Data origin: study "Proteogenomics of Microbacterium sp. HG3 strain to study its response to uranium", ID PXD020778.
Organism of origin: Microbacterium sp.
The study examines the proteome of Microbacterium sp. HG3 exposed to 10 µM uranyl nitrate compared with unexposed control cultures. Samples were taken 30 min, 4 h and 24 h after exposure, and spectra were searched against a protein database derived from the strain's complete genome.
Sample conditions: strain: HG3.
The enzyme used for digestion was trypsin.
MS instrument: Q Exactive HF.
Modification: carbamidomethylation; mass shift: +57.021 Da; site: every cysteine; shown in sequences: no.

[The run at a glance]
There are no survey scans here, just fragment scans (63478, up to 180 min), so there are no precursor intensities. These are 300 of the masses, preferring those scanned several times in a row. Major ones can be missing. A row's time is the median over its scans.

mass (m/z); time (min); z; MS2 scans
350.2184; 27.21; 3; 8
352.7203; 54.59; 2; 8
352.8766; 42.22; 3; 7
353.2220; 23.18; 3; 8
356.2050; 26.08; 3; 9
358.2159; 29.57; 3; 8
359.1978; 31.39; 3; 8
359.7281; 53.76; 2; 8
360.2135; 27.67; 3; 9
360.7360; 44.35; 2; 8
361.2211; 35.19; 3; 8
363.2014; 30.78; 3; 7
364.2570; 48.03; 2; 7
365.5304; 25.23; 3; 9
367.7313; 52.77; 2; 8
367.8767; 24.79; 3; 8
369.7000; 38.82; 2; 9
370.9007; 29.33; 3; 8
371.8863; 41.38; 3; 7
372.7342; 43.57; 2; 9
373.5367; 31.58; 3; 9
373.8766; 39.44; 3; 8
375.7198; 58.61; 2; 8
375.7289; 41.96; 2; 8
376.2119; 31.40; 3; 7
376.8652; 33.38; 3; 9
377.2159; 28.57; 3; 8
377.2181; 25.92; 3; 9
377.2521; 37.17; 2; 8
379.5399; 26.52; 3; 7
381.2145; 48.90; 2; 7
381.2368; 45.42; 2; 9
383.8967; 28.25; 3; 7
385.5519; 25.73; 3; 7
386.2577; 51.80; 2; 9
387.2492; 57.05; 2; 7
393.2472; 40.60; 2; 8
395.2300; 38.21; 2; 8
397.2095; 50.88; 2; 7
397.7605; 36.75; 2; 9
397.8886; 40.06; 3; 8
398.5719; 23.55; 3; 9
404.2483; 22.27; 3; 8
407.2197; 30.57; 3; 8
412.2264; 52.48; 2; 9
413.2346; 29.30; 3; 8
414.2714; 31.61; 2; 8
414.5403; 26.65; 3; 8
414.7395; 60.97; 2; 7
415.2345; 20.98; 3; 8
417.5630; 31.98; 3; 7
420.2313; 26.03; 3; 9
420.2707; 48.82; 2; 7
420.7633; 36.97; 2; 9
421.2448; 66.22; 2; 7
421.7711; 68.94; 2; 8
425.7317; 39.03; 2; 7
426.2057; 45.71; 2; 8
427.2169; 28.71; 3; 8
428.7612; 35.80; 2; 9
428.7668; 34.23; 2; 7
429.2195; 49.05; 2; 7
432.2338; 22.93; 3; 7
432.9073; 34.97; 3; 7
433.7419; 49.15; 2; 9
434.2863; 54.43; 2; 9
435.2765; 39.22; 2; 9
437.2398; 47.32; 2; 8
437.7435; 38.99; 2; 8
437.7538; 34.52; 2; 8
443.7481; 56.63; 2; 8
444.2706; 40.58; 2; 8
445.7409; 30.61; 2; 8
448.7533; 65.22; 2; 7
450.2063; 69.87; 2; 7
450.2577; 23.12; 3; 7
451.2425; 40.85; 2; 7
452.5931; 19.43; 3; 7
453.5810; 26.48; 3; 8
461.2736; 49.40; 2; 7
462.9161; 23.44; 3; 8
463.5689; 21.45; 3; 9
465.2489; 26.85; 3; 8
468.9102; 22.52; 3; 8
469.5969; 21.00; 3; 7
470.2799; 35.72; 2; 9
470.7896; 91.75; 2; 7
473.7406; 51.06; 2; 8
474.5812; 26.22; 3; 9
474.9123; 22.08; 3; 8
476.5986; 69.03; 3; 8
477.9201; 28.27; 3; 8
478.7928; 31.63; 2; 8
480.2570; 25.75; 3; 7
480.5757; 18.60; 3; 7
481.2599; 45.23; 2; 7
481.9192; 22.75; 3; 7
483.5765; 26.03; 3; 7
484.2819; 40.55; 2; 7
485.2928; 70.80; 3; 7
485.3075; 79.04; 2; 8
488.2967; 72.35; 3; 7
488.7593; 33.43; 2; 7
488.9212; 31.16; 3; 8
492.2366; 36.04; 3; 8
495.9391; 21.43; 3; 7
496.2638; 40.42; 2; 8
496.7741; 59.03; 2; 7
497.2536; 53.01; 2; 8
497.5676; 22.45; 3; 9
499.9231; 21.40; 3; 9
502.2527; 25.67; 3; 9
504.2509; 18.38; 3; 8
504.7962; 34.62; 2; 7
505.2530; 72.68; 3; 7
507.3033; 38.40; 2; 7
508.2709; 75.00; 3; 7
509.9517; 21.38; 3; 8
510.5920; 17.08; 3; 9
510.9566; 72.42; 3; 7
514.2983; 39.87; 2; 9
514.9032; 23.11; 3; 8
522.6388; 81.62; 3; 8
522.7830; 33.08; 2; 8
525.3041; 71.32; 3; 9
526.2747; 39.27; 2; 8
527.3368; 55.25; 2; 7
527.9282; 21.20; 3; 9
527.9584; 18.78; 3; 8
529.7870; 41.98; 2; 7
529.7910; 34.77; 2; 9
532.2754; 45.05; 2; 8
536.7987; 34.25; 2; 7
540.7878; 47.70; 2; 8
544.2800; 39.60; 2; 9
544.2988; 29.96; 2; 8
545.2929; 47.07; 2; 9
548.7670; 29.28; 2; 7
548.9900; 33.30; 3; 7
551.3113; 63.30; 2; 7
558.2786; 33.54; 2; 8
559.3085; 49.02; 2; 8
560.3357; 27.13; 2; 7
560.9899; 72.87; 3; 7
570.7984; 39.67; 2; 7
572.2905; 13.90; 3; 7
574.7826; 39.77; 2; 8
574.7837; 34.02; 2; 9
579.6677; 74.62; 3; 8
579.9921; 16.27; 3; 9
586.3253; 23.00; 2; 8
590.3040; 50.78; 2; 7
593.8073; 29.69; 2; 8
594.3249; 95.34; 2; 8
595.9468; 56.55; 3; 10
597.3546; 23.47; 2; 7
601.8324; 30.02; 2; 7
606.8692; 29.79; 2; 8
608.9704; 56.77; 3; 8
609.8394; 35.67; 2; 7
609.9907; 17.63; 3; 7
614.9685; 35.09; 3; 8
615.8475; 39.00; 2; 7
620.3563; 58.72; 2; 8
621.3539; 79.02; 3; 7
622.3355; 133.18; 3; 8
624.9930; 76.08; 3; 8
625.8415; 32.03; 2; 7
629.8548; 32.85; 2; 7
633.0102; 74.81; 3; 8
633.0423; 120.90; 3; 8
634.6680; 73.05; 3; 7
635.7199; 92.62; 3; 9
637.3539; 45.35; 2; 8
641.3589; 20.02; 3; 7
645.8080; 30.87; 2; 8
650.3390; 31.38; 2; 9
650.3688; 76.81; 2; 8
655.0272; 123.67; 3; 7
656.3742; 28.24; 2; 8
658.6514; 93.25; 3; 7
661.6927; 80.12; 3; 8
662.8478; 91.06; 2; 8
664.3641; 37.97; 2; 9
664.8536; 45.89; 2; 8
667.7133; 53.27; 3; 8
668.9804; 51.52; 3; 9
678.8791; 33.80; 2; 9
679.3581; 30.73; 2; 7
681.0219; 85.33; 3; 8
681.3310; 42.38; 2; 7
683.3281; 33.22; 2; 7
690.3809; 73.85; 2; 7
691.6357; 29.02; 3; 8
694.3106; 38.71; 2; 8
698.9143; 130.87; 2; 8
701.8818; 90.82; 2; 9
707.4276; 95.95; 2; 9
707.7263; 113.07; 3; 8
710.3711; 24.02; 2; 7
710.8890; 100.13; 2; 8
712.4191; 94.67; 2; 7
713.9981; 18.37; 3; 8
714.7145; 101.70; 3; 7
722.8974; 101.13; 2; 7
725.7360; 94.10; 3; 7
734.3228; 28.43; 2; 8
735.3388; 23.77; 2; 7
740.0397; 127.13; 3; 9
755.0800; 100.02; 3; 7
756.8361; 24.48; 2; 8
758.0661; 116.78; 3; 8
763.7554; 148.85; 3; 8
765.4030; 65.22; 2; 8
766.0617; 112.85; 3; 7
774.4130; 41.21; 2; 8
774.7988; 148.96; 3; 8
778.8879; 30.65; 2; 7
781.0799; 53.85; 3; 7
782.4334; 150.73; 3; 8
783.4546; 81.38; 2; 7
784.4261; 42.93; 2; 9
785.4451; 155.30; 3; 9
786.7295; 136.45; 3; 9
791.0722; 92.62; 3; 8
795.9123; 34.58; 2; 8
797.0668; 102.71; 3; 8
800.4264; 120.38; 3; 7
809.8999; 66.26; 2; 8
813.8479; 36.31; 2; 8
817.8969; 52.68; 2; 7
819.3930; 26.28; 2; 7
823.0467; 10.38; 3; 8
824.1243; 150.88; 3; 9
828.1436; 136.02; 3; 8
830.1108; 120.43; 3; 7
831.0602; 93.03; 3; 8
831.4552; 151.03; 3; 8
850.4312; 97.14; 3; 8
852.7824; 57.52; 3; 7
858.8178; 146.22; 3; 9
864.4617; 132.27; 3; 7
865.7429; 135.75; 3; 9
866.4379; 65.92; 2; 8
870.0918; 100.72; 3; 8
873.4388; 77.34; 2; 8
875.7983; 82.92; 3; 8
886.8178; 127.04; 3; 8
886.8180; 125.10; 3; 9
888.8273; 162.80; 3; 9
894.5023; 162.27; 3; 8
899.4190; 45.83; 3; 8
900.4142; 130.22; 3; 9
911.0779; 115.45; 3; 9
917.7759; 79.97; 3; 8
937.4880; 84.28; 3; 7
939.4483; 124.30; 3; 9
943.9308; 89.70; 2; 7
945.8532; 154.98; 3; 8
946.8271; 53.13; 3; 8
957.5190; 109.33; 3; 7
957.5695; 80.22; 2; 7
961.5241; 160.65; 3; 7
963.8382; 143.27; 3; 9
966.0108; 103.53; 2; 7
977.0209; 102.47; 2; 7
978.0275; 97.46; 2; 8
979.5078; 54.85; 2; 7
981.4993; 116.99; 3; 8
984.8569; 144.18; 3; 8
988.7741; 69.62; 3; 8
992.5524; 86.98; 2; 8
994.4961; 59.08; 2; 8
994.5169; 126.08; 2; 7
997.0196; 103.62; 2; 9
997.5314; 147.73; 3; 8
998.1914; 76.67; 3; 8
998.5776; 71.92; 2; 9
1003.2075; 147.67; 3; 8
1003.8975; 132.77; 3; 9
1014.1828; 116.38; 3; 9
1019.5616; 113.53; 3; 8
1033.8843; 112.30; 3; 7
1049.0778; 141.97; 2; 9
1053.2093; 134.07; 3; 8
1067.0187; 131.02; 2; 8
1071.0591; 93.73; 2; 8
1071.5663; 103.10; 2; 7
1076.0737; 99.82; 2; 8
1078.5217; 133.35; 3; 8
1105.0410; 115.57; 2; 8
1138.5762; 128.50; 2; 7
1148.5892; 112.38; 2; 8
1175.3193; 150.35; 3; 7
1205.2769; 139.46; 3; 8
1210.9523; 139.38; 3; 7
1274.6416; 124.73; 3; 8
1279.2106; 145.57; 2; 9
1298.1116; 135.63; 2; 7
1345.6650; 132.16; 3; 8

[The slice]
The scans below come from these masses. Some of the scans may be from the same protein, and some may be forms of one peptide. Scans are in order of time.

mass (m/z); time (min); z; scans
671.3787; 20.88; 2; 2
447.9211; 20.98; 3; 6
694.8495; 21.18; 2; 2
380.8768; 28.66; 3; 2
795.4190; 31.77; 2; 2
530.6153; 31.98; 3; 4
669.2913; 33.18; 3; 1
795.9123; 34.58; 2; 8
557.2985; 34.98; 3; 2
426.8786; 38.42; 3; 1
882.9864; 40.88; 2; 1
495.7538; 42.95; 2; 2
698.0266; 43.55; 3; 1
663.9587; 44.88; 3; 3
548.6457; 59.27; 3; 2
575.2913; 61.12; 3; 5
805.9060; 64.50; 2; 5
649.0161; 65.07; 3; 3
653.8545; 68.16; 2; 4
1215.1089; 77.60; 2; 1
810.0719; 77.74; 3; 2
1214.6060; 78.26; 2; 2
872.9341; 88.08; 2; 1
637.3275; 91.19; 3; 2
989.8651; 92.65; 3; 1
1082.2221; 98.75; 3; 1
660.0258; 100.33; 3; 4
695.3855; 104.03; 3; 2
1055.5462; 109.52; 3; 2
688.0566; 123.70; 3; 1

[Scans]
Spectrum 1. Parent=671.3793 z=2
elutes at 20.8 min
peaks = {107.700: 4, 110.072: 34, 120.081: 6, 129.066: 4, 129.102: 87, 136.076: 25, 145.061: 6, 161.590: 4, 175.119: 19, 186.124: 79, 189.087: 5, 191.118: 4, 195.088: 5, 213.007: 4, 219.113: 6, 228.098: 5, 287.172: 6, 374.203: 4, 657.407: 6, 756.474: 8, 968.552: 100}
Putative IDs:
1) STGKPDVAVVVNR - 90%
From: Arginine biosynthesis bifunctional protein ArgJ (argJ, A0AAJ6AQ81, Microbacterium maritypicum)
Annotated peaks: 175.119 [y1] | 189.087 [b2] | 228.098 [b3-H2O] | 287.172 [int. TGK] | 374.203 [b4] | 657.407 [y6] | 756.474 [y7] | 968.552 [y9]

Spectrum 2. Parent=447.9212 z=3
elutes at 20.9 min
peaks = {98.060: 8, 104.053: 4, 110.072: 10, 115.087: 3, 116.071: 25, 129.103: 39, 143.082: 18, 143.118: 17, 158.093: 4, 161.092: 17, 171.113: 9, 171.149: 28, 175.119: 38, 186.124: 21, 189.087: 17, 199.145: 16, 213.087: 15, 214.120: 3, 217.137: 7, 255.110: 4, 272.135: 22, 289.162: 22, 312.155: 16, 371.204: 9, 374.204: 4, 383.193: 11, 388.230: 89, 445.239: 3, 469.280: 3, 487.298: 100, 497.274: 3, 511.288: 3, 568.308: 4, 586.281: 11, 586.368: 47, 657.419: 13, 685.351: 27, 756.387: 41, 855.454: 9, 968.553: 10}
Same neutral mass as scan 1, at another charge and at about the same time. Recurring here: scan 1's b2, b4, y1 and y9.
Putative IDs:
1) STGKPDVAVVVNR - 99%
From: Arginine biosynthesis bifunctional protein ArgJ (argJ, A0AAJ6AQ81, Microbacterium maritypicum)
Annotated peaks: 143.118 [int. VA-CO] | 158.093 [y1-NH3] | 161.092 [a2] | 171.113 [int. VA] | 171.149 [int. VV-CO] | 175.119 [y1] | 186.124 [int. GK] | 189.087 [b2] | 199.145 [int. VV] | 213.087 [int. PD] | 214.120 [int. VN] | 272.135 [y2-NH3] | 289.162 [y2] | 312.155 [int. PDV] | 371.204 [y3-NH3] | 374.204 [b4] | 383.193 [int. PDVA] | 388.230 [y3] | 487.298 [y4] | 586.281 [b6] | 586.368 [y5] | 685.351 [b7] | 756.387 [b8] | 855.454 [b9] | 968.553 [y9]

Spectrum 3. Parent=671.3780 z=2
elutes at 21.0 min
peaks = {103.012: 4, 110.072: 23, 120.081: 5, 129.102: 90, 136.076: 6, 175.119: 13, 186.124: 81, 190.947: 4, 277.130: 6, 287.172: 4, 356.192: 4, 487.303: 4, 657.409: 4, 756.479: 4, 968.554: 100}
Same neutral mass as scan 2, at another charge and at about the same time. Recurring here: scan 2's y1, y4 and y9.
Putative IDs:
1) STGKPDVAVVVNR - 90%
From: Arginine biosynthesis bifunctional protein ArgJ (argJ, A0AAJ6AQ81, Microbacterium maritypicum)
Annotated peaks: 175.119 [y1] | 287.172 [int. TGK] | 356.192 [b4-H2O] | 487.303 [y4] | 657.409 [y6] | 756.479 [y7] | 968.554 [y9]

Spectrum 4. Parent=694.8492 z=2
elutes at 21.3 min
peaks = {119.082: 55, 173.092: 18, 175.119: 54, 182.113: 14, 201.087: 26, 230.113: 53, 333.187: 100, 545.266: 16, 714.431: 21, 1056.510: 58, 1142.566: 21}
Putative IDs:
1) TQPDFVRPDSAR - 90%
From: Methionine--tRNA ligase (metG, A0AAJ5V8S7, Microbacterium maritypicum)
Annotated peaks: 175.119 [y1] | 230.113 [b2] | 333.187 [y3] | 545.266 [y5] | 1056.510 [b9] | 1142.566 [y10-NH3]

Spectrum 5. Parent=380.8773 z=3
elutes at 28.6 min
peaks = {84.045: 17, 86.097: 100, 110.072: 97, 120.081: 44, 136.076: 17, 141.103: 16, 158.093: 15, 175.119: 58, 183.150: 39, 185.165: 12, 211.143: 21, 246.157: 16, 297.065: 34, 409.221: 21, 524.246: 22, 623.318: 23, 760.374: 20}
Putative IDs:
1) APLVHVDAYR - 99%
From: tRNA threonylcarbamoyladenosine biosynthesis protein TsaE (MLI01_28870, A0A4Y4BB54, Microbacterium maritypicum)
Annotated peaks: 86.097 [immonium L/I] | 110.072 [immonium H] | 136.076 [immonium Y] | 141.103 [a2] | 158.093 [y1-NH3] | 175.119 [y1] | 183.150 [int. PL-CO] | 211.143 [int. PL] | 409.221 [y3] | 524.246 [y4] | 623.318 [y5] | 760.374 [y6]

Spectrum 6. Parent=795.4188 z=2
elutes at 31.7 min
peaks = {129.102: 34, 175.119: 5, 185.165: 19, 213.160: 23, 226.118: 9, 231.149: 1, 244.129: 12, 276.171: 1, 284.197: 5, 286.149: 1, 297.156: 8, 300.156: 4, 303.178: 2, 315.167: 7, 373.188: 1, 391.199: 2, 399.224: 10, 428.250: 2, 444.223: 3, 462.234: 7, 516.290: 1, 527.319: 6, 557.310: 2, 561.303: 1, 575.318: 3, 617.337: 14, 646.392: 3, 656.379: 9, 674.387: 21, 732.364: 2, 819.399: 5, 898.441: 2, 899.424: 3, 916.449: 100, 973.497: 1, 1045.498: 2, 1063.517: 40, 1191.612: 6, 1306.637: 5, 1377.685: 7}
Putative IDs:
1) VLADKFPSDTNVQR - 99%
Annotated peaks: 175.119 [y1] | 185.165 [a2] | 213.160 [b2] | 244.129 [int. DK] | 276.171 [int. KF] | 284.197 [b3] | 286.149 [y2-NH3] | 300.156 [int. LAD] | 303.178 [y2] | 315.167 [int. ADK] | 391.199 [int. DKF] | 399.224 [b4] | 428.250 [int. LADK] | 462.234 [int. ADKF] | 516.290 [y4] | 527.319 [b5] | 617.337 [y5] | 646.392 [a6] | 656.379 [b6-H2O] | 674.387 [b6] | 732.364 [y6] | 819.399 [y7] | 898.441 [y8-H2O] | 899.424 [y8-NH3] | 916.449 [y8] | 973.497 [b9] | 1045.498 [y9-H2O] | 1063.517 [y9] | 1191.612 [y10] | 1306.637 [y11] | 1377.685 [y12]

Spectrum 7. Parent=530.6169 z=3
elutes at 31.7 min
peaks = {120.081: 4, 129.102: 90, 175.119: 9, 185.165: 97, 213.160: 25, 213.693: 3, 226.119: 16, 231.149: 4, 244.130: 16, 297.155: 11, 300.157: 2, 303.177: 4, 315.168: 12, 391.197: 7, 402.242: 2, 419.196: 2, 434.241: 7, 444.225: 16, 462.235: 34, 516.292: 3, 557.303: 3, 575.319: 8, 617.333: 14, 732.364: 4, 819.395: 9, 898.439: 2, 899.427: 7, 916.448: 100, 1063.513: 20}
Same neutral mass as scan 6, in a different charge state and at about the same time. The peaks in common include scan 6's y1, y2, y4, y5, y6, y7, y8 and y9.
Putative IDs:
1) VLADKFPSDTNVQR - 99%
Annotated peaks: 120.081 [immonium F] | 175.119 [y1] | 185.165 [a2] | 213.160 [b2] | 244.130 [int. DK] | 300.157 [int. LAD] | 303.177 [y2] | 315.168 [int. ADK] | 391.197 [int. DKF] | 402.242 [y3] | 462.235 [int. ADKF] | 516.292 [y4] | 617.333 [y5] | 732.364 [y6] | 819.395 [y7] | 898.439 [y8-H2O] | 899.427 [y8-NH3] | 916.448 [y8] | 1063.513 [y9]

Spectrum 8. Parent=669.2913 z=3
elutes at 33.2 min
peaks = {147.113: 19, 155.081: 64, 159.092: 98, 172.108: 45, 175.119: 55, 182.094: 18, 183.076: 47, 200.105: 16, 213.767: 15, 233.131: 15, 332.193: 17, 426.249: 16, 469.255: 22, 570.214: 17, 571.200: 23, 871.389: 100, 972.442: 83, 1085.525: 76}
Putative IDs:
1) QAGDDTWM[Oxidation]LTGTDEHGQK - 90%
From: Methionine--tRNA ligase (metG, A0AAJ5V8S7, Microbacterium maritypicum)
Annotated peaks: 147.113 [y1] | 159.092 [immonium W] | 172.108 [a2] | 182.094 [b2-H2O] | 183.076 [b2-NH3] | 200.105 [b2] | 332.193 [y3] | 469.255 [y4] | 570.214 [b6-H2O] | 571.200 [b6-NH3] | 871.389 [y8] | 972.442 [y9] | 1085.525 [y10]

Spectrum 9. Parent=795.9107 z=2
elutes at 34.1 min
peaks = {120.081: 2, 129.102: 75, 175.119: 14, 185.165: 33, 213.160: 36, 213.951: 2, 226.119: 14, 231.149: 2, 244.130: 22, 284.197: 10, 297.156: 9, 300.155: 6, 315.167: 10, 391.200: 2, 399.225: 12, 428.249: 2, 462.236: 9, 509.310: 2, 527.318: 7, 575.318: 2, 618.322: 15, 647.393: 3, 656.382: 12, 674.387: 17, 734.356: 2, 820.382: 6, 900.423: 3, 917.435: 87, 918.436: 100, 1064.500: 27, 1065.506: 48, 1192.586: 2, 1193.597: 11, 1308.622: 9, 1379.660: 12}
Compared with scan 7, the neutral mass is about 0.98 Da heavier. Shared peaks include that scan's b2 and y1. Moved by the same mass: scan 7's y5 to 618.322, y7 to 820.382, y8 to 917.435, y9 to 1064.500.
Putative IDs:
1) VLADKFPSDTNVQ[Deamidated]R - 70%
2) VLADKFPSDTN[Deamidated]VQR - 25%
Annotated peaks (best match): 120.081 [immonium F] | 175.119 [y1] | 185.165 [a2] | 213.160 [b2] | 244.130 [int. DK] | 284.197 [b3] | 300.155 [int. LAD] | 315.167 [int. ADK] | 391.200 [int. DKF] | 399.225 [b4] | 428.249 [int. LADK] | 462.236 [int. ADKF] | 509.310 [b5-H2O] | 527.318 [b5] | 618.322 [y5] | 656.382 [b6-H2O] | 674.387 [b6] | 820.382 [y7] | 917.435 [y8] | 918.436 [y8 M+1] | 1064.500 [y9] | 1192.586 [y10]

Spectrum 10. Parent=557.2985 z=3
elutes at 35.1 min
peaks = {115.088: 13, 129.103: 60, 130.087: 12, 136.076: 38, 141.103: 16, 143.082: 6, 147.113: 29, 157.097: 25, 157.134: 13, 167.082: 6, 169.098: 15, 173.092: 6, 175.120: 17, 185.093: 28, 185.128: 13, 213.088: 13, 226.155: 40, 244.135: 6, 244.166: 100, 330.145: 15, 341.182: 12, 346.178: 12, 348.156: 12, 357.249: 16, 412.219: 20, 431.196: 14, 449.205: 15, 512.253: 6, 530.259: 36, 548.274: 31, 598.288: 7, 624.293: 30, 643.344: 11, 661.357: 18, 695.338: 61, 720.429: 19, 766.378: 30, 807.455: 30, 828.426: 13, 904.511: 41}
Putative IDs:
1) APKDPDAAPSYTVIPK - 99%
Annotated peaks: 115.088 [int. AA-CO] | 129.103 [y1-H2O] | 130.087 [y1-NH3] | 136.076 [immonium Y] | 141.103 [a2] | 143.082 [int. AA] | 147.113 [y1] | 157.097 [int. PS-CO] | 167.082 [int. PS-H2O] | 169.098 [b2] | 185.093 [int. PS] | 213.088 [int. DP] | 226.155 [y2-H2O] | 244.166 [y2] | 330.145 [int. PSY-H2O] | 341.182 [int. PKD] | 348.156 [int. PSY] | 357.249 [y3] | 412.219 [b4] | 449.205 [int. PSYT] | 548.274 [int. PSYTV] | 624.293 [b6] | 661.357 [int. PSYTVI] | 695.338 [b7] | 720.429 [y6] | 766.378 [b8] | 807.455 [y7] | 904.511 [y8]

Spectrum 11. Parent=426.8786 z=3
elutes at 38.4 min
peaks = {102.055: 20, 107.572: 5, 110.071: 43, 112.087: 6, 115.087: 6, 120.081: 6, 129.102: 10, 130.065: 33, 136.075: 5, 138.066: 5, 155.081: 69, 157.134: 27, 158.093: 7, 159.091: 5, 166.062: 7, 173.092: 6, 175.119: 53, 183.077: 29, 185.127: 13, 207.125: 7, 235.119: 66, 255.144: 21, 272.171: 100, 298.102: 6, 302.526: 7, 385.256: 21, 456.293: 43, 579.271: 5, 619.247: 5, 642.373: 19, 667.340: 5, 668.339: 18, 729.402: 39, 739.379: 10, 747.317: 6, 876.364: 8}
Putative IDs:
1) EADPHSWAIPR - 99%
From: Iron-containing redox enzyme family protein (PWF71_14400, A0AAJ5VA46, Microbacterium maritypicum)
Annotated peaks: 102.055 [a1] | 110.071 [immonium H] | 112.087 [immonium R-NH3] | 157.134 [int. AI-CO] | 158.093 [y1-NH3] | 159.091 [immonium W] | 173.092 [a2] | 175.119 [y1] | 183.077 [b2-H2O] | 185.127 [int. AI] | 207.125 [int. PH-CO] | 235.119 [int. PH] | 255.144 [y2-NH3] | 272.171 [y2] | 298.102 [b3-H2O] | 385.256 [y3] | 456.293 [y4] | 579.271 [int. PHSWA] | 619.247 [b6-H2O] | 642.373 [y5] | 729.402 [y6] | 876.364 [b8-H2O]

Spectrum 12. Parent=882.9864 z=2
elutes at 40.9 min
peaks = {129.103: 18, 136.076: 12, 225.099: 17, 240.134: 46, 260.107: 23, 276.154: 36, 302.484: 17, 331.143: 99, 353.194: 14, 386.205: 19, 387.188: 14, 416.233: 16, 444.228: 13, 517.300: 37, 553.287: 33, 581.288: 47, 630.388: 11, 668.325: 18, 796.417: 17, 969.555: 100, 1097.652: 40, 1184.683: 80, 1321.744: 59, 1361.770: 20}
Putative IDs:
1) VCAIHSKPLELLQEK - 99%
From: Methionine--tRNA ligase (metG, A0AAJ5V8S7, Microbacterium maritypicum)
Annotated peaks: 129.103 [y1-H2O] | 225.099 [int. HS] | 260.107 [b2] | 276.154 [y2] | 331.143 [b3] | 353.194 [int. HSK] | 386.205 [y3-H2O] | 387.188 [y3-NH3] | 416.233 [a4] | 444.228 [b4] | 517.300 [y4] | 581.288 [b5] | 630.388 [y5] | 668.325 [b6] | 796.417 [b7] | 969.555 [y8] | 1097.652 [y9] | 1184.683 [y10] | 1321.744 [y11] | 1361.770 [b12]

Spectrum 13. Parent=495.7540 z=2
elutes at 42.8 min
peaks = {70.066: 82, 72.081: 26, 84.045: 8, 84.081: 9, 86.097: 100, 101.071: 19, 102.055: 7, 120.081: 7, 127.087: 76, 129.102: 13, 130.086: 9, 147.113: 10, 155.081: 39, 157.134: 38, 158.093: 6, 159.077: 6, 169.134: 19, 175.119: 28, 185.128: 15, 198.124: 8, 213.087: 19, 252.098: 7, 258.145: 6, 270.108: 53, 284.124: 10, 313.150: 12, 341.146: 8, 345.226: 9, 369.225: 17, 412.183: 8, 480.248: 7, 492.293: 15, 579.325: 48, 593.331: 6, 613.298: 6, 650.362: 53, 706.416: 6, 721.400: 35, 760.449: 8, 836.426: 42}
Putative IDs:
1) GPDAASFGIR - 99%
From: NADP-dependent oxidoreductase (F6W70_04460, A0AAD3ZZ67, Microbacterium maritypicum)
Annotated peaks: 70.066 [immonium P] | 86.097 [immonium L/I] | 120.081 [immonium F] | 127.087 [a2] | 155.081 [b2] | 158.093 [y1-NH3] | 159.077 [int. AS] | 175.119 [y1] | 213.087 [int. PD] | 252.098 [b3-H2O] | 270.108 [b3] | 284.124 [int. PDA] | 313.150 [a4] | 341.146 [b4] | 345.226 [y3] | 412.183 [b5] | 492.293 [y4] | 579.325 [y5] | 650.362 [y6] | 721.400 [y7] | 836.426 [y8]

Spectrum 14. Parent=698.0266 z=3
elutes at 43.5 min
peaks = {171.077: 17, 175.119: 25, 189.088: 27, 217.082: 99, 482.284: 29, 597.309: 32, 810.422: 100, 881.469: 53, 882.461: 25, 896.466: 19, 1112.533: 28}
Putative IDs:
1) TDVDSPRPMLVAGGVDVHAR - 90%
Annotated peaks: 175.119 [y1] | 189.088 [a2] | 217.082 [b2] | 482.284 [y4] | 597.309 [y5] | 810.422 [y8] | 881.469 [y9] | 1112.533 [b10]

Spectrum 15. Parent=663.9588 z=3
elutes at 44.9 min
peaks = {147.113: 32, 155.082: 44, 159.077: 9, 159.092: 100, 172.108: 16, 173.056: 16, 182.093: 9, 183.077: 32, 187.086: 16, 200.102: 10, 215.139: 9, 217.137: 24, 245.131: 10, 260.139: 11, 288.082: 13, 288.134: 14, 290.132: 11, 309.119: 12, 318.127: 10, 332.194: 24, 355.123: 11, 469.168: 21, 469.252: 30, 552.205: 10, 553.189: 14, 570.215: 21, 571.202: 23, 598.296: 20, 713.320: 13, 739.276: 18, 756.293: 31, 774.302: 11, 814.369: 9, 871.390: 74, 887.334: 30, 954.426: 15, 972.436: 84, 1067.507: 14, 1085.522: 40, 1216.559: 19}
Compared with scan 8, this peptide measures about 16.00 Da lighter. Recurring here: scan 8's b2, y1, y3, y4, y8, y9 and y10.
Putative IDs:
1) QAGDDTWMLTGTDEHGQK - 99%
From: Methionine--tRNA ligase (metG, A0AAJ5V8S7, Microbacterium maritypicum)
Annotated peaks: 147.113 [y1] | 159.077 [int. TG] | 159.092 [immonium W] | 172.108 [a2] | 173.056 [int. GD] | 182.093 [b2-H2O] | 183.077 [b2-NH3] | 200.102 [b2] | 215.139 [int. LT] | 217.137 [int. ML-CO] | 245.131 [int. ML] | 260.139 [int. TW-CO] | 288.082 [int. GDD] | 288.134 [int. TW] | 290.132 [int. WM-CO] | 318.127 [int. WM] | 332.194 [y3] | 355.123 [b4-NH3] | 469.168 [b5-H2O] | 469.252 [y4] | 570.215 [b6-H2O] | 571.202 [b6-NH3] | 598.296 [y5] | 713.320 [y6] | 756.293 [b7-H2O] | 774.302 [b7] | 814.369 [y7] | 871.390 [y8] | 887.334 [b8-H2O] | 954.426 [y9-H2O] | 972.436 [y9] | 1067.507 [y10-H2O] | 1085.522 [y10] | 1216.559 [y11]

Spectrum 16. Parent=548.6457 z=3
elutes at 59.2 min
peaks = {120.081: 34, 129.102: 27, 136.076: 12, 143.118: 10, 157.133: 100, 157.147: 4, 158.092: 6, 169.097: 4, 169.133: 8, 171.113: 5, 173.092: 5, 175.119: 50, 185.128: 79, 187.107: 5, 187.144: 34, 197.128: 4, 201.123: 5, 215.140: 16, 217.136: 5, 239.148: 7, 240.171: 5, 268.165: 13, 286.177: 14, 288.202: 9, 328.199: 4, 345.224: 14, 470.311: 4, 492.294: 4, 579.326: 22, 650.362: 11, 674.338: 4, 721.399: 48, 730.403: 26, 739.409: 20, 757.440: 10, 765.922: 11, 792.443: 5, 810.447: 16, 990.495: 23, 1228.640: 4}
Relative to scan 13, the neutral mass is about 653.42 Da heavier. The peaks in common include scan 13's y1, y3, y4, y5, y6 and y7.
Putative IDs:
1) IATIVRGPDAASFGIR - 99%
From: NADP-dependent oxidoreductase (F6W70_04460, A0AAD3ZZ67, Microbacterium maritypicum)
Annotated peaks: 120.081 [immonium F] | 143.118 [int. GI-CO] | 157.133 [a2] | 158.092 [y1-NH3] | 171.113 [int. GI] | 173.092 [int. AT] | 175.119 [y1] | 185.128 [b2] | 187.144 [int. TI-CO] | 197.128 [int. TI-H2O] | 215.140 [int. TI] | 268.165 [b3-H2O] | 286.177 [b3] | 288.202 [y2] | 328.199 [y3-NH3] | 345.224 [y3] | 470.311 [int. TIVR] | 492.294 [y4] | 579.326 [y5] | 650.362 [y6] | 721.399 [y7] | 730.403 [y14^2+] | 765.922 [y15^2+] | 990.495 [y10] | 1228.640 [y12-NH3]

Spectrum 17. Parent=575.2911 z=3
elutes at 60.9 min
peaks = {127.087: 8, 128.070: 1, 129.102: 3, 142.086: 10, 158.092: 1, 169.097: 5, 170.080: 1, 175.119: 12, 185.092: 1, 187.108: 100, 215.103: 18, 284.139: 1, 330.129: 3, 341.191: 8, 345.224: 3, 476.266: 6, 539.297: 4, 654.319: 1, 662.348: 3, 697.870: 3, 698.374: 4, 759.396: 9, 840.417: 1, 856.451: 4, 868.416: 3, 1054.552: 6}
Putative IDs:
1) DVDPSRPTPPWMVAR - 99%
Annotated peaks: 158.092 [y1-NH3] | 175.119 [y1] | 185.092 [int. PS] | 187.108 [a2] | 215.103 [b2] | 284.139 [int. PW] | 330.129 [b3] | 341.191 [int. PSR] | 345.224 [y3] | 476.266 [y4] | 539.297 [int. PSRPT] | 662.348 [y5] | 697.870 [y12^2+] | 698.374 [y12^2+ M+1] | 759.396 [y6] | 840.417 [a8] | 856.451 [y7] | 868.416 [b8] | 1054.552 [y9]

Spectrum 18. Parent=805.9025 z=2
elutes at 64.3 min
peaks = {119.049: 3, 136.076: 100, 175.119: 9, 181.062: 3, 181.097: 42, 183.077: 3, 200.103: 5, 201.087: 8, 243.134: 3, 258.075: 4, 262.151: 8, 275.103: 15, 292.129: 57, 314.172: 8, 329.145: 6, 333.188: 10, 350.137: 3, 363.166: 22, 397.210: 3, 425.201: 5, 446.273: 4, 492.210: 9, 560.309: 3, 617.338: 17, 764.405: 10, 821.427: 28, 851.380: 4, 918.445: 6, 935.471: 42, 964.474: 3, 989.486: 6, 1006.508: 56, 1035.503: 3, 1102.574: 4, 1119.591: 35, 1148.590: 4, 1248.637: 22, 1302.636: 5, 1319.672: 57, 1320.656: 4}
Putative IDs:
1) YQAELANGFGNLASR - 99%
From: Methionine--tRNA ligase (metG, A0AAJ5V8S7, Microbacterium maritypicum)
Annotated peaks: 136.076 [immonium Y] | 175.119 [y1] | 183.077 [int. AE-H2O] | 200.103 [int. QA] | 201.087 [int. AE] | 243.134 [int. EL] | 262.151 [y2] | 275.103 [b2-NH3] | 292.129 [b2] | 314.172 [int. AEL] | 329.145 [int. QAE] | 333.188 [y3] | 363.166 [b3] | 446.273 [y4] | 492.210 [b4] | 617.338 [y6] | 764.405 [y7] | 821.427 [y8] | 918.445 [y9-NH3] | 935.471 [y9] | 989.486 [y10-NH3] | 1006.508 [y10] | 1102.574 [y11-NH3] | 1119.591 [y11] | 1248.637 [y12] | 1302.636 [y13-NH3] | 1319.672 [y13]
Likely interfering peptide: ADYILAIDQGTTSSR [z=2] - 350.137 [b3] | 964.474 [y9] | 1035.503 [y10] | 1148.590 [y11]

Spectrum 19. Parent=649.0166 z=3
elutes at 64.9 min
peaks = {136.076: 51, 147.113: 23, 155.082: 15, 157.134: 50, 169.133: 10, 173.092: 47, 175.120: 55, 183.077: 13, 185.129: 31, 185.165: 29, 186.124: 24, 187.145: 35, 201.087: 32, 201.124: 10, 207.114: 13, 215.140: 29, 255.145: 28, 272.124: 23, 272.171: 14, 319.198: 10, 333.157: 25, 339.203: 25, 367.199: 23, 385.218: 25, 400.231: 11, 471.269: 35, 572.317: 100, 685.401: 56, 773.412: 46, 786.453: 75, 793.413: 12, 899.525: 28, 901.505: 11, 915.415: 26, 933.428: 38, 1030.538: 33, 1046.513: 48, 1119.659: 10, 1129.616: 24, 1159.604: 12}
Putative IDs:
1) FACRPEATLLTLTAQPR - 99%
Annotated peaks: 155.082 [int. AT-H2O] | 173.092 [int. AT] | 175.120 [y1] | 183.077 [int. EA-H2O] | 187.145 [int. TL-CO] | 201.087 [int. EA] | 215.140 [int. TL] | 255.145 [y2-NH3] | 272.171 [y2] | 385.218 [y7-NH3^2+] | 400.231 [y3] | 471.269 [y4] | 572.317 [y5] | 685.401 [y6] | 773.412 [b14^2+] | 786.453 [y7] | 915.415 [b8-H2O] | 933.428 [b8] | 1046.513 [b9] | 1159.604 [b10]

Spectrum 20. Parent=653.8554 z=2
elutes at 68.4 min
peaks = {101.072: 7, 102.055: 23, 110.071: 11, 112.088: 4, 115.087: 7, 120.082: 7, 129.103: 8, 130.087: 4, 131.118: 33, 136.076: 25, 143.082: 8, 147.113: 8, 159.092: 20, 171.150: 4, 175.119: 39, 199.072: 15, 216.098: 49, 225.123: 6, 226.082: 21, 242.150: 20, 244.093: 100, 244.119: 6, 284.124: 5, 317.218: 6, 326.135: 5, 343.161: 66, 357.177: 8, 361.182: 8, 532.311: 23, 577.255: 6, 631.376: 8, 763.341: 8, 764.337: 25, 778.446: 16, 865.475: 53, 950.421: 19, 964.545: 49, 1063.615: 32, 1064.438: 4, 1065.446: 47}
Putative IDs:
1) NEVVSFVSQGLK - 99%
From: Methionine--tRNA ligase (metG, A0AAJ5V8S7, Microbacterium maritypicum)
Annotated peaks: 101.072 [immonium Q] | 102.055 [immonium E] | 120.082 [immonium F] | 129.103 [y1-H2O] | 130.087 [y1-NH3] | 147.113 [y1] | 216.098 [a2] | 226.082 [b2-H2O] | 244.093 [b2] | 317.218 [y3] | 326.135 [b3-NH3] | 343.161 [b3] | 532.311 [y5] | 631.376 [y6] | 778.446 [y7] | 865.475 [y8] | 964.545 [y9] | 1063.615 [y10]
Likely interfering peptide: LQDWWTDADR [z=2] - 175.119 [y1] | 242.150 [b2] | 357.177 [b3] | 361.182 [y3] | 577.255 [y5] | 763.341 [y6] | 1064.438 [y8]

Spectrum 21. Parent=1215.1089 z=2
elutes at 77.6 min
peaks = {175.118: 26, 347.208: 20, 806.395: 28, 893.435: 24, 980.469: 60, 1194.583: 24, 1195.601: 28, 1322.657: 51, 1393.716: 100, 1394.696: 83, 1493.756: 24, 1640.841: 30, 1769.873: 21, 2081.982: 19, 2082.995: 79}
Putative IDs:
1) KFAPSEEFVAQTISSPELYER with an M+1 precursor - 85%
Annotated peaks: 175.118 [y1] | 347.208 [b3] | 806.395 [y6] | 893.435 [y7] | 980.469 [y8] | 1194.583 [y10] | 1322.657 [y11] | 1393.716 [y12] | 2081.982 [y18] | 2082.995 [y18 M+1]

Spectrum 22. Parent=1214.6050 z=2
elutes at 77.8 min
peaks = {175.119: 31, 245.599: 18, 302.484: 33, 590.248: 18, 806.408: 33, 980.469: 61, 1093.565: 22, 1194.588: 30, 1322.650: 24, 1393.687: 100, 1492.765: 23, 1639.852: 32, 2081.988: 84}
Putative IDs:
1) KFAPSEEFVAQTISSPELYER - 99%
Annotated peaks: 175.119 [y1] | 590.248 [int. PSEEF] | 806.408 [y6] | 980.469 [y8] | 1093.565 [y9] | 1194.588 [y10] | 1322.650 [y11] | 1393.687 [y12] | 1492.765 [y13] | 1639.852 [y14] | 2081.988 [y18]

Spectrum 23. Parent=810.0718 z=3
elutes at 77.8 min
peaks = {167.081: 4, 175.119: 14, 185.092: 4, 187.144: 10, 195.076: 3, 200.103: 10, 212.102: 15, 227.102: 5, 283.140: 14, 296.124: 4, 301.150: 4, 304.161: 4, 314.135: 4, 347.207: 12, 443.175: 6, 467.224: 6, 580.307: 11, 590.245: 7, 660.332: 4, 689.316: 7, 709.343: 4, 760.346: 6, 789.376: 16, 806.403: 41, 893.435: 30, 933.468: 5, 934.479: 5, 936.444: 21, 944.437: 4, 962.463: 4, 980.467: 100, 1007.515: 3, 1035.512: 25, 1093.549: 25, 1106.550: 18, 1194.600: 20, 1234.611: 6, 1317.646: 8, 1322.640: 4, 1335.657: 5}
The same neutral mass as scan 22, at another charge and at about the same time. The peaks in common include that scan's y1, y6, y8, y9 and y10.
Putative IDs:
1) KFAPSEEFVAQTISSPELYER - 99%
Annotated peaks: 167.081 [int. PS-H2O] | 175.119 [y1] | 185.092 [int. PS] | 200.103 [int. AQ] | 227.102 [int. PE] | 283.140 [int. AQT-H2O] | 296.124 [int. PSE-H2O] | 301.150 [int. AQT] | 304.161 [y2] | 314.135 [int. PSE] | 347.207 [b3] | 443.175 [int. PSEE] | 467.224 [y3] | 580.307 [y4] | 590.245 [int. PSEEF] | 660.332 [b6] | 689.316 [int. PSEEFV] | 789.376 [b7] | 806.403 [y6] | 893.435 [y7] | 936.444 [b8] | 962.463 [y8-H2O] | 980.467 [y8] | 1007.515 [a9] | 1035.512 [b9] | 1093.549 [y9] | 1106.550 [b10] | 1194.600 [y10] | 1234.611 [b11] | 1317.646 [b12-H2O] | 1335.657 [b12]

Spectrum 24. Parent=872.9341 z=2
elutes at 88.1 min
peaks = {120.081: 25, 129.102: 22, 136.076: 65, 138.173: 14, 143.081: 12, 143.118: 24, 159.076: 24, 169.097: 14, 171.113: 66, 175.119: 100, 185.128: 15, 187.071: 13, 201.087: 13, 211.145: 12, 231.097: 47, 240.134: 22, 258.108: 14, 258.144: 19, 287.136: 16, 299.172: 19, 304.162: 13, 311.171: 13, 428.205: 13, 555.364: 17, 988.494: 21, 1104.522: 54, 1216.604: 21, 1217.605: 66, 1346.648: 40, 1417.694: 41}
Putative IDs:
1) LGSAAELDDLDLDLER - 90%
From: tRNA threonylcarbamoyladenosine biosynthesis protein TsaE (MLI01_28870, A0A4Y4BB54, Microbacterium maritypicum)
Annotated peaks: 143.118 [a2] | 171.113 [b2] | 175.119 [y1] | 240.134 [b3-H2O] | 258.144 [b3] | 287.136 [y2-NH3] | 304.162 [y2] | 311.171 [b4-H2O] | 988.494 [y8] | 1216.604 [y10]

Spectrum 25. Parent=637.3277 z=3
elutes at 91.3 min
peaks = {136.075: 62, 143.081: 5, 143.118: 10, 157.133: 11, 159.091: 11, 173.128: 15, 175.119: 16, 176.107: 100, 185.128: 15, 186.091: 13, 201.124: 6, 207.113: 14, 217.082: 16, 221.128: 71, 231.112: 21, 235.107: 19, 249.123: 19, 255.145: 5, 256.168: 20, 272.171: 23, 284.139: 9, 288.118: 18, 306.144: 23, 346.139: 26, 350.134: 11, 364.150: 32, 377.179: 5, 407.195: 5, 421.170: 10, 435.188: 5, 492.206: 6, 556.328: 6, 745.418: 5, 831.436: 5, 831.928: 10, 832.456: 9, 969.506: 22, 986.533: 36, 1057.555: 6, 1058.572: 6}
Putative IDs:
1) FTDAYAALAPWFAGRPR - 99%
Annotated peaks: 136.075 [immonium Y] | 143.081 [int. AA] | 157.133 [int. AL-CO] | 159.091 [immonium W] | 175.119 [y1] | 185.128 [int. AL] | 207.113 [int. AY-CO] | 217.082 [int. TD] | 221.128 [a2] | 231.112 [b2-H2O] | 235.107 [int. AY] | 249.123 [b2] | 255.145 [y2-NH3] | 272.171 [y2] | 284.139 [int. PW] | 288.118 [int. TDA] | 306.144 [int. AYA] | 346.139 [b3-H2O] | 350.134 [int. DAY] | 364.150 [b3] | 377.179 [int. AYAA] | 407.195 [a4] | 421.170 [int. DAYA] | 435.188 [b4] | 556.328 [y5] | 831.436 [y15^2+] | 969.506 [y8-NH3] | 986.533 [y8] | 1057.555 [y9]

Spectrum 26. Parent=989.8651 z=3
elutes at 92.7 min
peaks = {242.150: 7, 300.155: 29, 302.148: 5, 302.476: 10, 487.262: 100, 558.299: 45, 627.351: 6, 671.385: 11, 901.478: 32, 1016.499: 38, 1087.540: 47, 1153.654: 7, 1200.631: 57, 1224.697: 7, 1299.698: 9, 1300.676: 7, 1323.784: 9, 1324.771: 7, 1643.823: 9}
Putative IDs:
1) GKAQELKDIVAAVGADTVIADTELAPSQR with an M+1 precursor - 90%
From: GTPase HflX (hflX, A0AAD3X4J4, Microbacterium maritypicum)
Annotated peaks: 242.150 [int. VAA] | 300.155 [int. IAD] | 487.262 [y4] | 558.299 [y5] | 627.351 [b6] | 671.385 [y6] | 901.478 [y8] | 1016.499 [y9] | 1087.540 [y10] | 1153.654 [b11] | 1200.631 [y11] | 1224.697 [b12] | 1299.698 [y12] | 1323.784 [b13] | 1643.823 [y16]

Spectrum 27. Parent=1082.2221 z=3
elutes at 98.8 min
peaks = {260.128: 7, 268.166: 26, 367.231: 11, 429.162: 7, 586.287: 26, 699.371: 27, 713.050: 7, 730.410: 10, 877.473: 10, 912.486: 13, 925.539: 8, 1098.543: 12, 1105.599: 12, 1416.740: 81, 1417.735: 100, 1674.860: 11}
Putative IDs:
1) GGDDKILNVADVSGDLGSLPDVEVFGPVKSDK with an M+2 precursor - 90%
Annotated peaks: 586.287 [b6] | 699.371 [b7] | 730.410 [y7] | 877.473 [y8] | 912.486 [b9] | 1098.543 [b11] | 1105.599 [y10] | 1416.740 [y13] | 1417.735 [y13 M+1]

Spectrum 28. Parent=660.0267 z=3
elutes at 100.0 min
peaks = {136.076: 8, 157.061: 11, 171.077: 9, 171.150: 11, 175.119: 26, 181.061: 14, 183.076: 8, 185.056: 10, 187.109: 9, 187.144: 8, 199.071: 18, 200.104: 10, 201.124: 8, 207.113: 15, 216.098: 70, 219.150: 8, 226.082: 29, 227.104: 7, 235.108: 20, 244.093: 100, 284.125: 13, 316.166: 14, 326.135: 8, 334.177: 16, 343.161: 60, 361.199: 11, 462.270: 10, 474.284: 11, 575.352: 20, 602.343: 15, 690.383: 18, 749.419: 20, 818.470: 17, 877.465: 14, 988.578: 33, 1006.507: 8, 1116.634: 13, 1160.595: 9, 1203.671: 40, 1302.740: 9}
Relative to scan 20, this peptide measures about 671.36 Da heavier. The peaks in common include that scan's b2 and b3. Moved by the same mass: that scan's y1 to 818.470 (y7 here), y3 to 988.578 (y9 here), y5 to 1203.671 (y11 here), y6 to 1302.740 (y12 here).
Putative IDs:
1) NEVVSFVSQGLKDLSISR - 99%
From: Methionine--tRNA ligase (metG, A0AAJ5V8S7, Microbacterium maritypicum)
Annotated peaks: 175.119 [y1] | 187.109 [int. VS] | 201.124 [int. LS] | 207.113 [int. SF-CO] | 216.098 [a2] | 226.082 [b2-H2O] | 235.108 [int. SF] | 244.093 [b2] | 316.166 [int. VSF-H2O] | 326.135 [b3-NH3] | 334.177 [int. VSF] | 343.161 [b3] | 462.270 [y4] | 575.352 [y5] | 602.343 [y11^2+] | 690.383 [y6] | 818.470 [y7] | 988.578 [y9] | 1116.634 [y10] | 1160.595 [b11] | 1203.671 [y11] | 1302.740 [y12]

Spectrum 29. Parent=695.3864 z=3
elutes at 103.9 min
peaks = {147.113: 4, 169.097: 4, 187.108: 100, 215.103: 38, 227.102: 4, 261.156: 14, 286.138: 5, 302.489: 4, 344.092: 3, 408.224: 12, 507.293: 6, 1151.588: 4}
Putative IDs:
1) DVLGDVGVRDLPEIVVFNK - 90%
From: GTPase HflX (hflX, A0AAD3X4J4, Microbacterium maritypicum)
Annotated peaks: 147.113 [y1] | 187.108 [a2] | 215.103 [b2] | 227.102 [int. PE] | 261.156 [y2] | 286.138 [int. LGD] | 408.224 [y3] | 507.293 [y4]

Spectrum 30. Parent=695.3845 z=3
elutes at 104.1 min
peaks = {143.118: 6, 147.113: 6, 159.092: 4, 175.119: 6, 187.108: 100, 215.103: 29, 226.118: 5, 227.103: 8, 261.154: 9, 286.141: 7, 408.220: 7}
The same precursor as scan 29 and at about the same time. The peaks in common include scan 29's b2, y1, y2 and y3.
Putative IDs:
1) DVLGDVGVRDLPEIVVFNK - 60%
From: GTPase HflX (hflX, A0AAD3X4J4, Microbacterium maritypicum), if the peptide is right
Annotated peaks: 147.113 [y1] | 187.108 [a2] | 215.103 [b2] | 227.103 [int. PE] | 261.154 [y2] | 286.141 [int. LGD] | 408.220 [y3]

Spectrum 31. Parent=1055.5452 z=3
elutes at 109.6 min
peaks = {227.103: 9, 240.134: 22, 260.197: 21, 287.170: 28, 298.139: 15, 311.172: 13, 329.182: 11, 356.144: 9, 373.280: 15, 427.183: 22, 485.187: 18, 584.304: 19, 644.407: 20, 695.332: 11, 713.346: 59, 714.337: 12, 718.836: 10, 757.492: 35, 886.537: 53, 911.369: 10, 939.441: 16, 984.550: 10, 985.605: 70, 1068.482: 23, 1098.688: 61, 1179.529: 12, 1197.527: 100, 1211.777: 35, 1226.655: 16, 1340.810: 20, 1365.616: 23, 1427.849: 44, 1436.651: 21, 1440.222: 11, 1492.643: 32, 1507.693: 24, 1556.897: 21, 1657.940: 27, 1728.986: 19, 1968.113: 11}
Putative IDs:
1) KGTPAEEPEEEPAAATESELLVEIRDLLK - 99%
Annotated peaks: 227.103 [int. EP] | 240.134 [int. PAA] | 260.197 [y2] | 287.170 [b3] | 298.139 [int. PAE] | 311.172 [int. PAAA] | 356.144 [int. EEP] | 373.280 [y3] | 427.183 [int. PAEE] | 485.187 [int. EEPE] | 584.304 [b6] | 644.407 [y5] | 695.332 [b7-H2O] | 713.346 [b7] | 718.836 [b14^2+] | 757.492 [y6] | 886.537 [y7] | 939.441 [b9] | 984.550 [y18^2+] | 985.605 [y8] | 1068.482 [b10] | 1098.688 [y9] | 1179.529 [b11-H2O] | 1197.527 [b11] | 1211.777 [y10] | 1226.655 [y22^2+] | 1340.810 [y11] | 1365.616 [b13] | 1427.849 [y12] | 1436.651 [b14] | 1507.693 [b15] | 1556.897 [y13] | 1657.940 [y14] | 1728.986 [y15] | 1968.113 [y18]

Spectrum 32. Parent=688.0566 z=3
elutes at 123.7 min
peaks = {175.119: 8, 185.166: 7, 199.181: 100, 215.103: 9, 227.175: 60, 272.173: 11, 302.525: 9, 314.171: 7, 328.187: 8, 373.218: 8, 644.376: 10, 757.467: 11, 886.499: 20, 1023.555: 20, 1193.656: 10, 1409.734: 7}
Putative IDs:
1) LLVDVLSEGLHELGTLTPR - 99%
Annotated peaks: 175.119 [y1] | 199.181 [a2] | 215.103 [int. VD] | 227.175 [b2] | 272.173 [y2] | 314.171 [y6-NH3^2+] | 328.187 [int. LVD] | 373.218 [y3] | 644.376 [y6] | 757.467 [y7] | 886.499 [y8] | 1023.555 [y9] | 1193.656 [y11] | 1409.734 [y13]

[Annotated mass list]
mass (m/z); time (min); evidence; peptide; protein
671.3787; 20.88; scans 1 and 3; STGKPDVAVVVNR; argJ
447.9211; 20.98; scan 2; STGKPDVAVVVNR; argJ
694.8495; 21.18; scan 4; TQPDFVRPDSAR; metG
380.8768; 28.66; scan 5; APLVHVDAYR; tRNA threonylcarbamoyladenosine biosynthesis protein TsaE (A0A4Y4BB54)
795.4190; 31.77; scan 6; VLADKFPSDTNVQR; -
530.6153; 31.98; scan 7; VLADKFPSDTNVQR; -
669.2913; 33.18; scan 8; QAGDDTWM[Oxidation]LTGTDEHGQK; metG
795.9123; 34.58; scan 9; VLADKFPSDTNVQ[Deamidated]R (site uncertain); -
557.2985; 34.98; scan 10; APKDPDAAPSYTVIPK; -
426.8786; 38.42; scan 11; EADPHSWAIPR; Iron-containing redox enzyme family protein (A0AAJ5VA46)
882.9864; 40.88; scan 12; VCAIHSKPLELLQEK; metG
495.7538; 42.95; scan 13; GPDAASFGIR; NADP-dependent oxidoreductase (A0AAD3ZZ67)
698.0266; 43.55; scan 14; TDVDSPRPMLVAGGVDVHAR; -
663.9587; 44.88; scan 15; QAGDDTWMLTGTDEHGQK; metG
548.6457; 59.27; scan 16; IATIVRGPDAASFGIR; NADP-dependent oxidoreductase (A0AAD3ZZ67)
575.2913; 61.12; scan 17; DVDPSRPTPPWMVAR; -
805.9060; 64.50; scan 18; YQAELANGFGNLASR; metG
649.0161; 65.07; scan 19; FACRPEATLLTLTAQPR; -
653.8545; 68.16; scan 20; NEVVSFVSQGLK; metG
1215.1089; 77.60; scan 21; KFAPSEEFVAQTISSPELYER with an M+1 precursor; -
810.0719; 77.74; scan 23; KFAPSEEFVAQTISSPELYER; -
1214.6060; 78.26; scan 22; KFAPSEEFVAQTISSPELYER; -
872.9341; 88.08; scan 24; LGSAAELDDLDLDLER; tRNA threonylcarbamoyladenosine biosynthesis protein TsaE (A0A4Y4BB54)
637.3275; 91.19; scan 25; FTDAYAALAPWFAGRPR; -
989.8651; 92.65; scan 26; GKAQELKDIVAAVGADTVIADTELAPSQR with an M+1 precursor; hflX
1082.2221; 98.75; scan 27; GGDDKILNVADVSGDLGSLPDVEVFGPVKSDK with an M+2 precursor; -
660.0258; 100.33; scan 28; NEVVSFVSQGLKDLSISR; metG
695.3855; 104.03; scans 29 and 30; DVLGDVGVRDLPEIVVFNK; hflX
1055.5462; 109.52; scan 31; KGTPAEEPEEEPAAATESELLVEIRDLLK; -
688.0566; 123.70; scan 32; LLVDVLSEGLHELGTLTPR; -

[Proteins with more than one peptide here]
- Scans 4, 8, 12, 15, 18, 20 and 28: 6 peptides of Methionine--tRNA ligase (metG, A0AAJ5V8S7, Microbacterium maritypicum). These scans cover residues 40-57, 154-168, 187-216 and 353-367 of its 530 residues.
- Scans 5 and 24: 2 peptides of tRNA threonylcarbamoyladenosine biosynthesis protein TsaE (MLI01_28870, A0A4Y4BB54, Microbacterium maritypicum). These scans cover residues 79-104 of its 159 residues.
- Scans 13 and 16: 2 peptides of NADP-dependent oxidoreductase (F6W70_04460, A0AAD3ZZ67, Microbacterium maritypicum). These scans cover residues 232-247 of its 314 residues.
- Scans 26 and 29: 2 peptides of GTPase HflX (hflX, A0AAD3X4J4, Microbacterium maritypicum). These scans cover residues 138-166 and 385-403 of its 503 residues. Scan 30 may belong here too.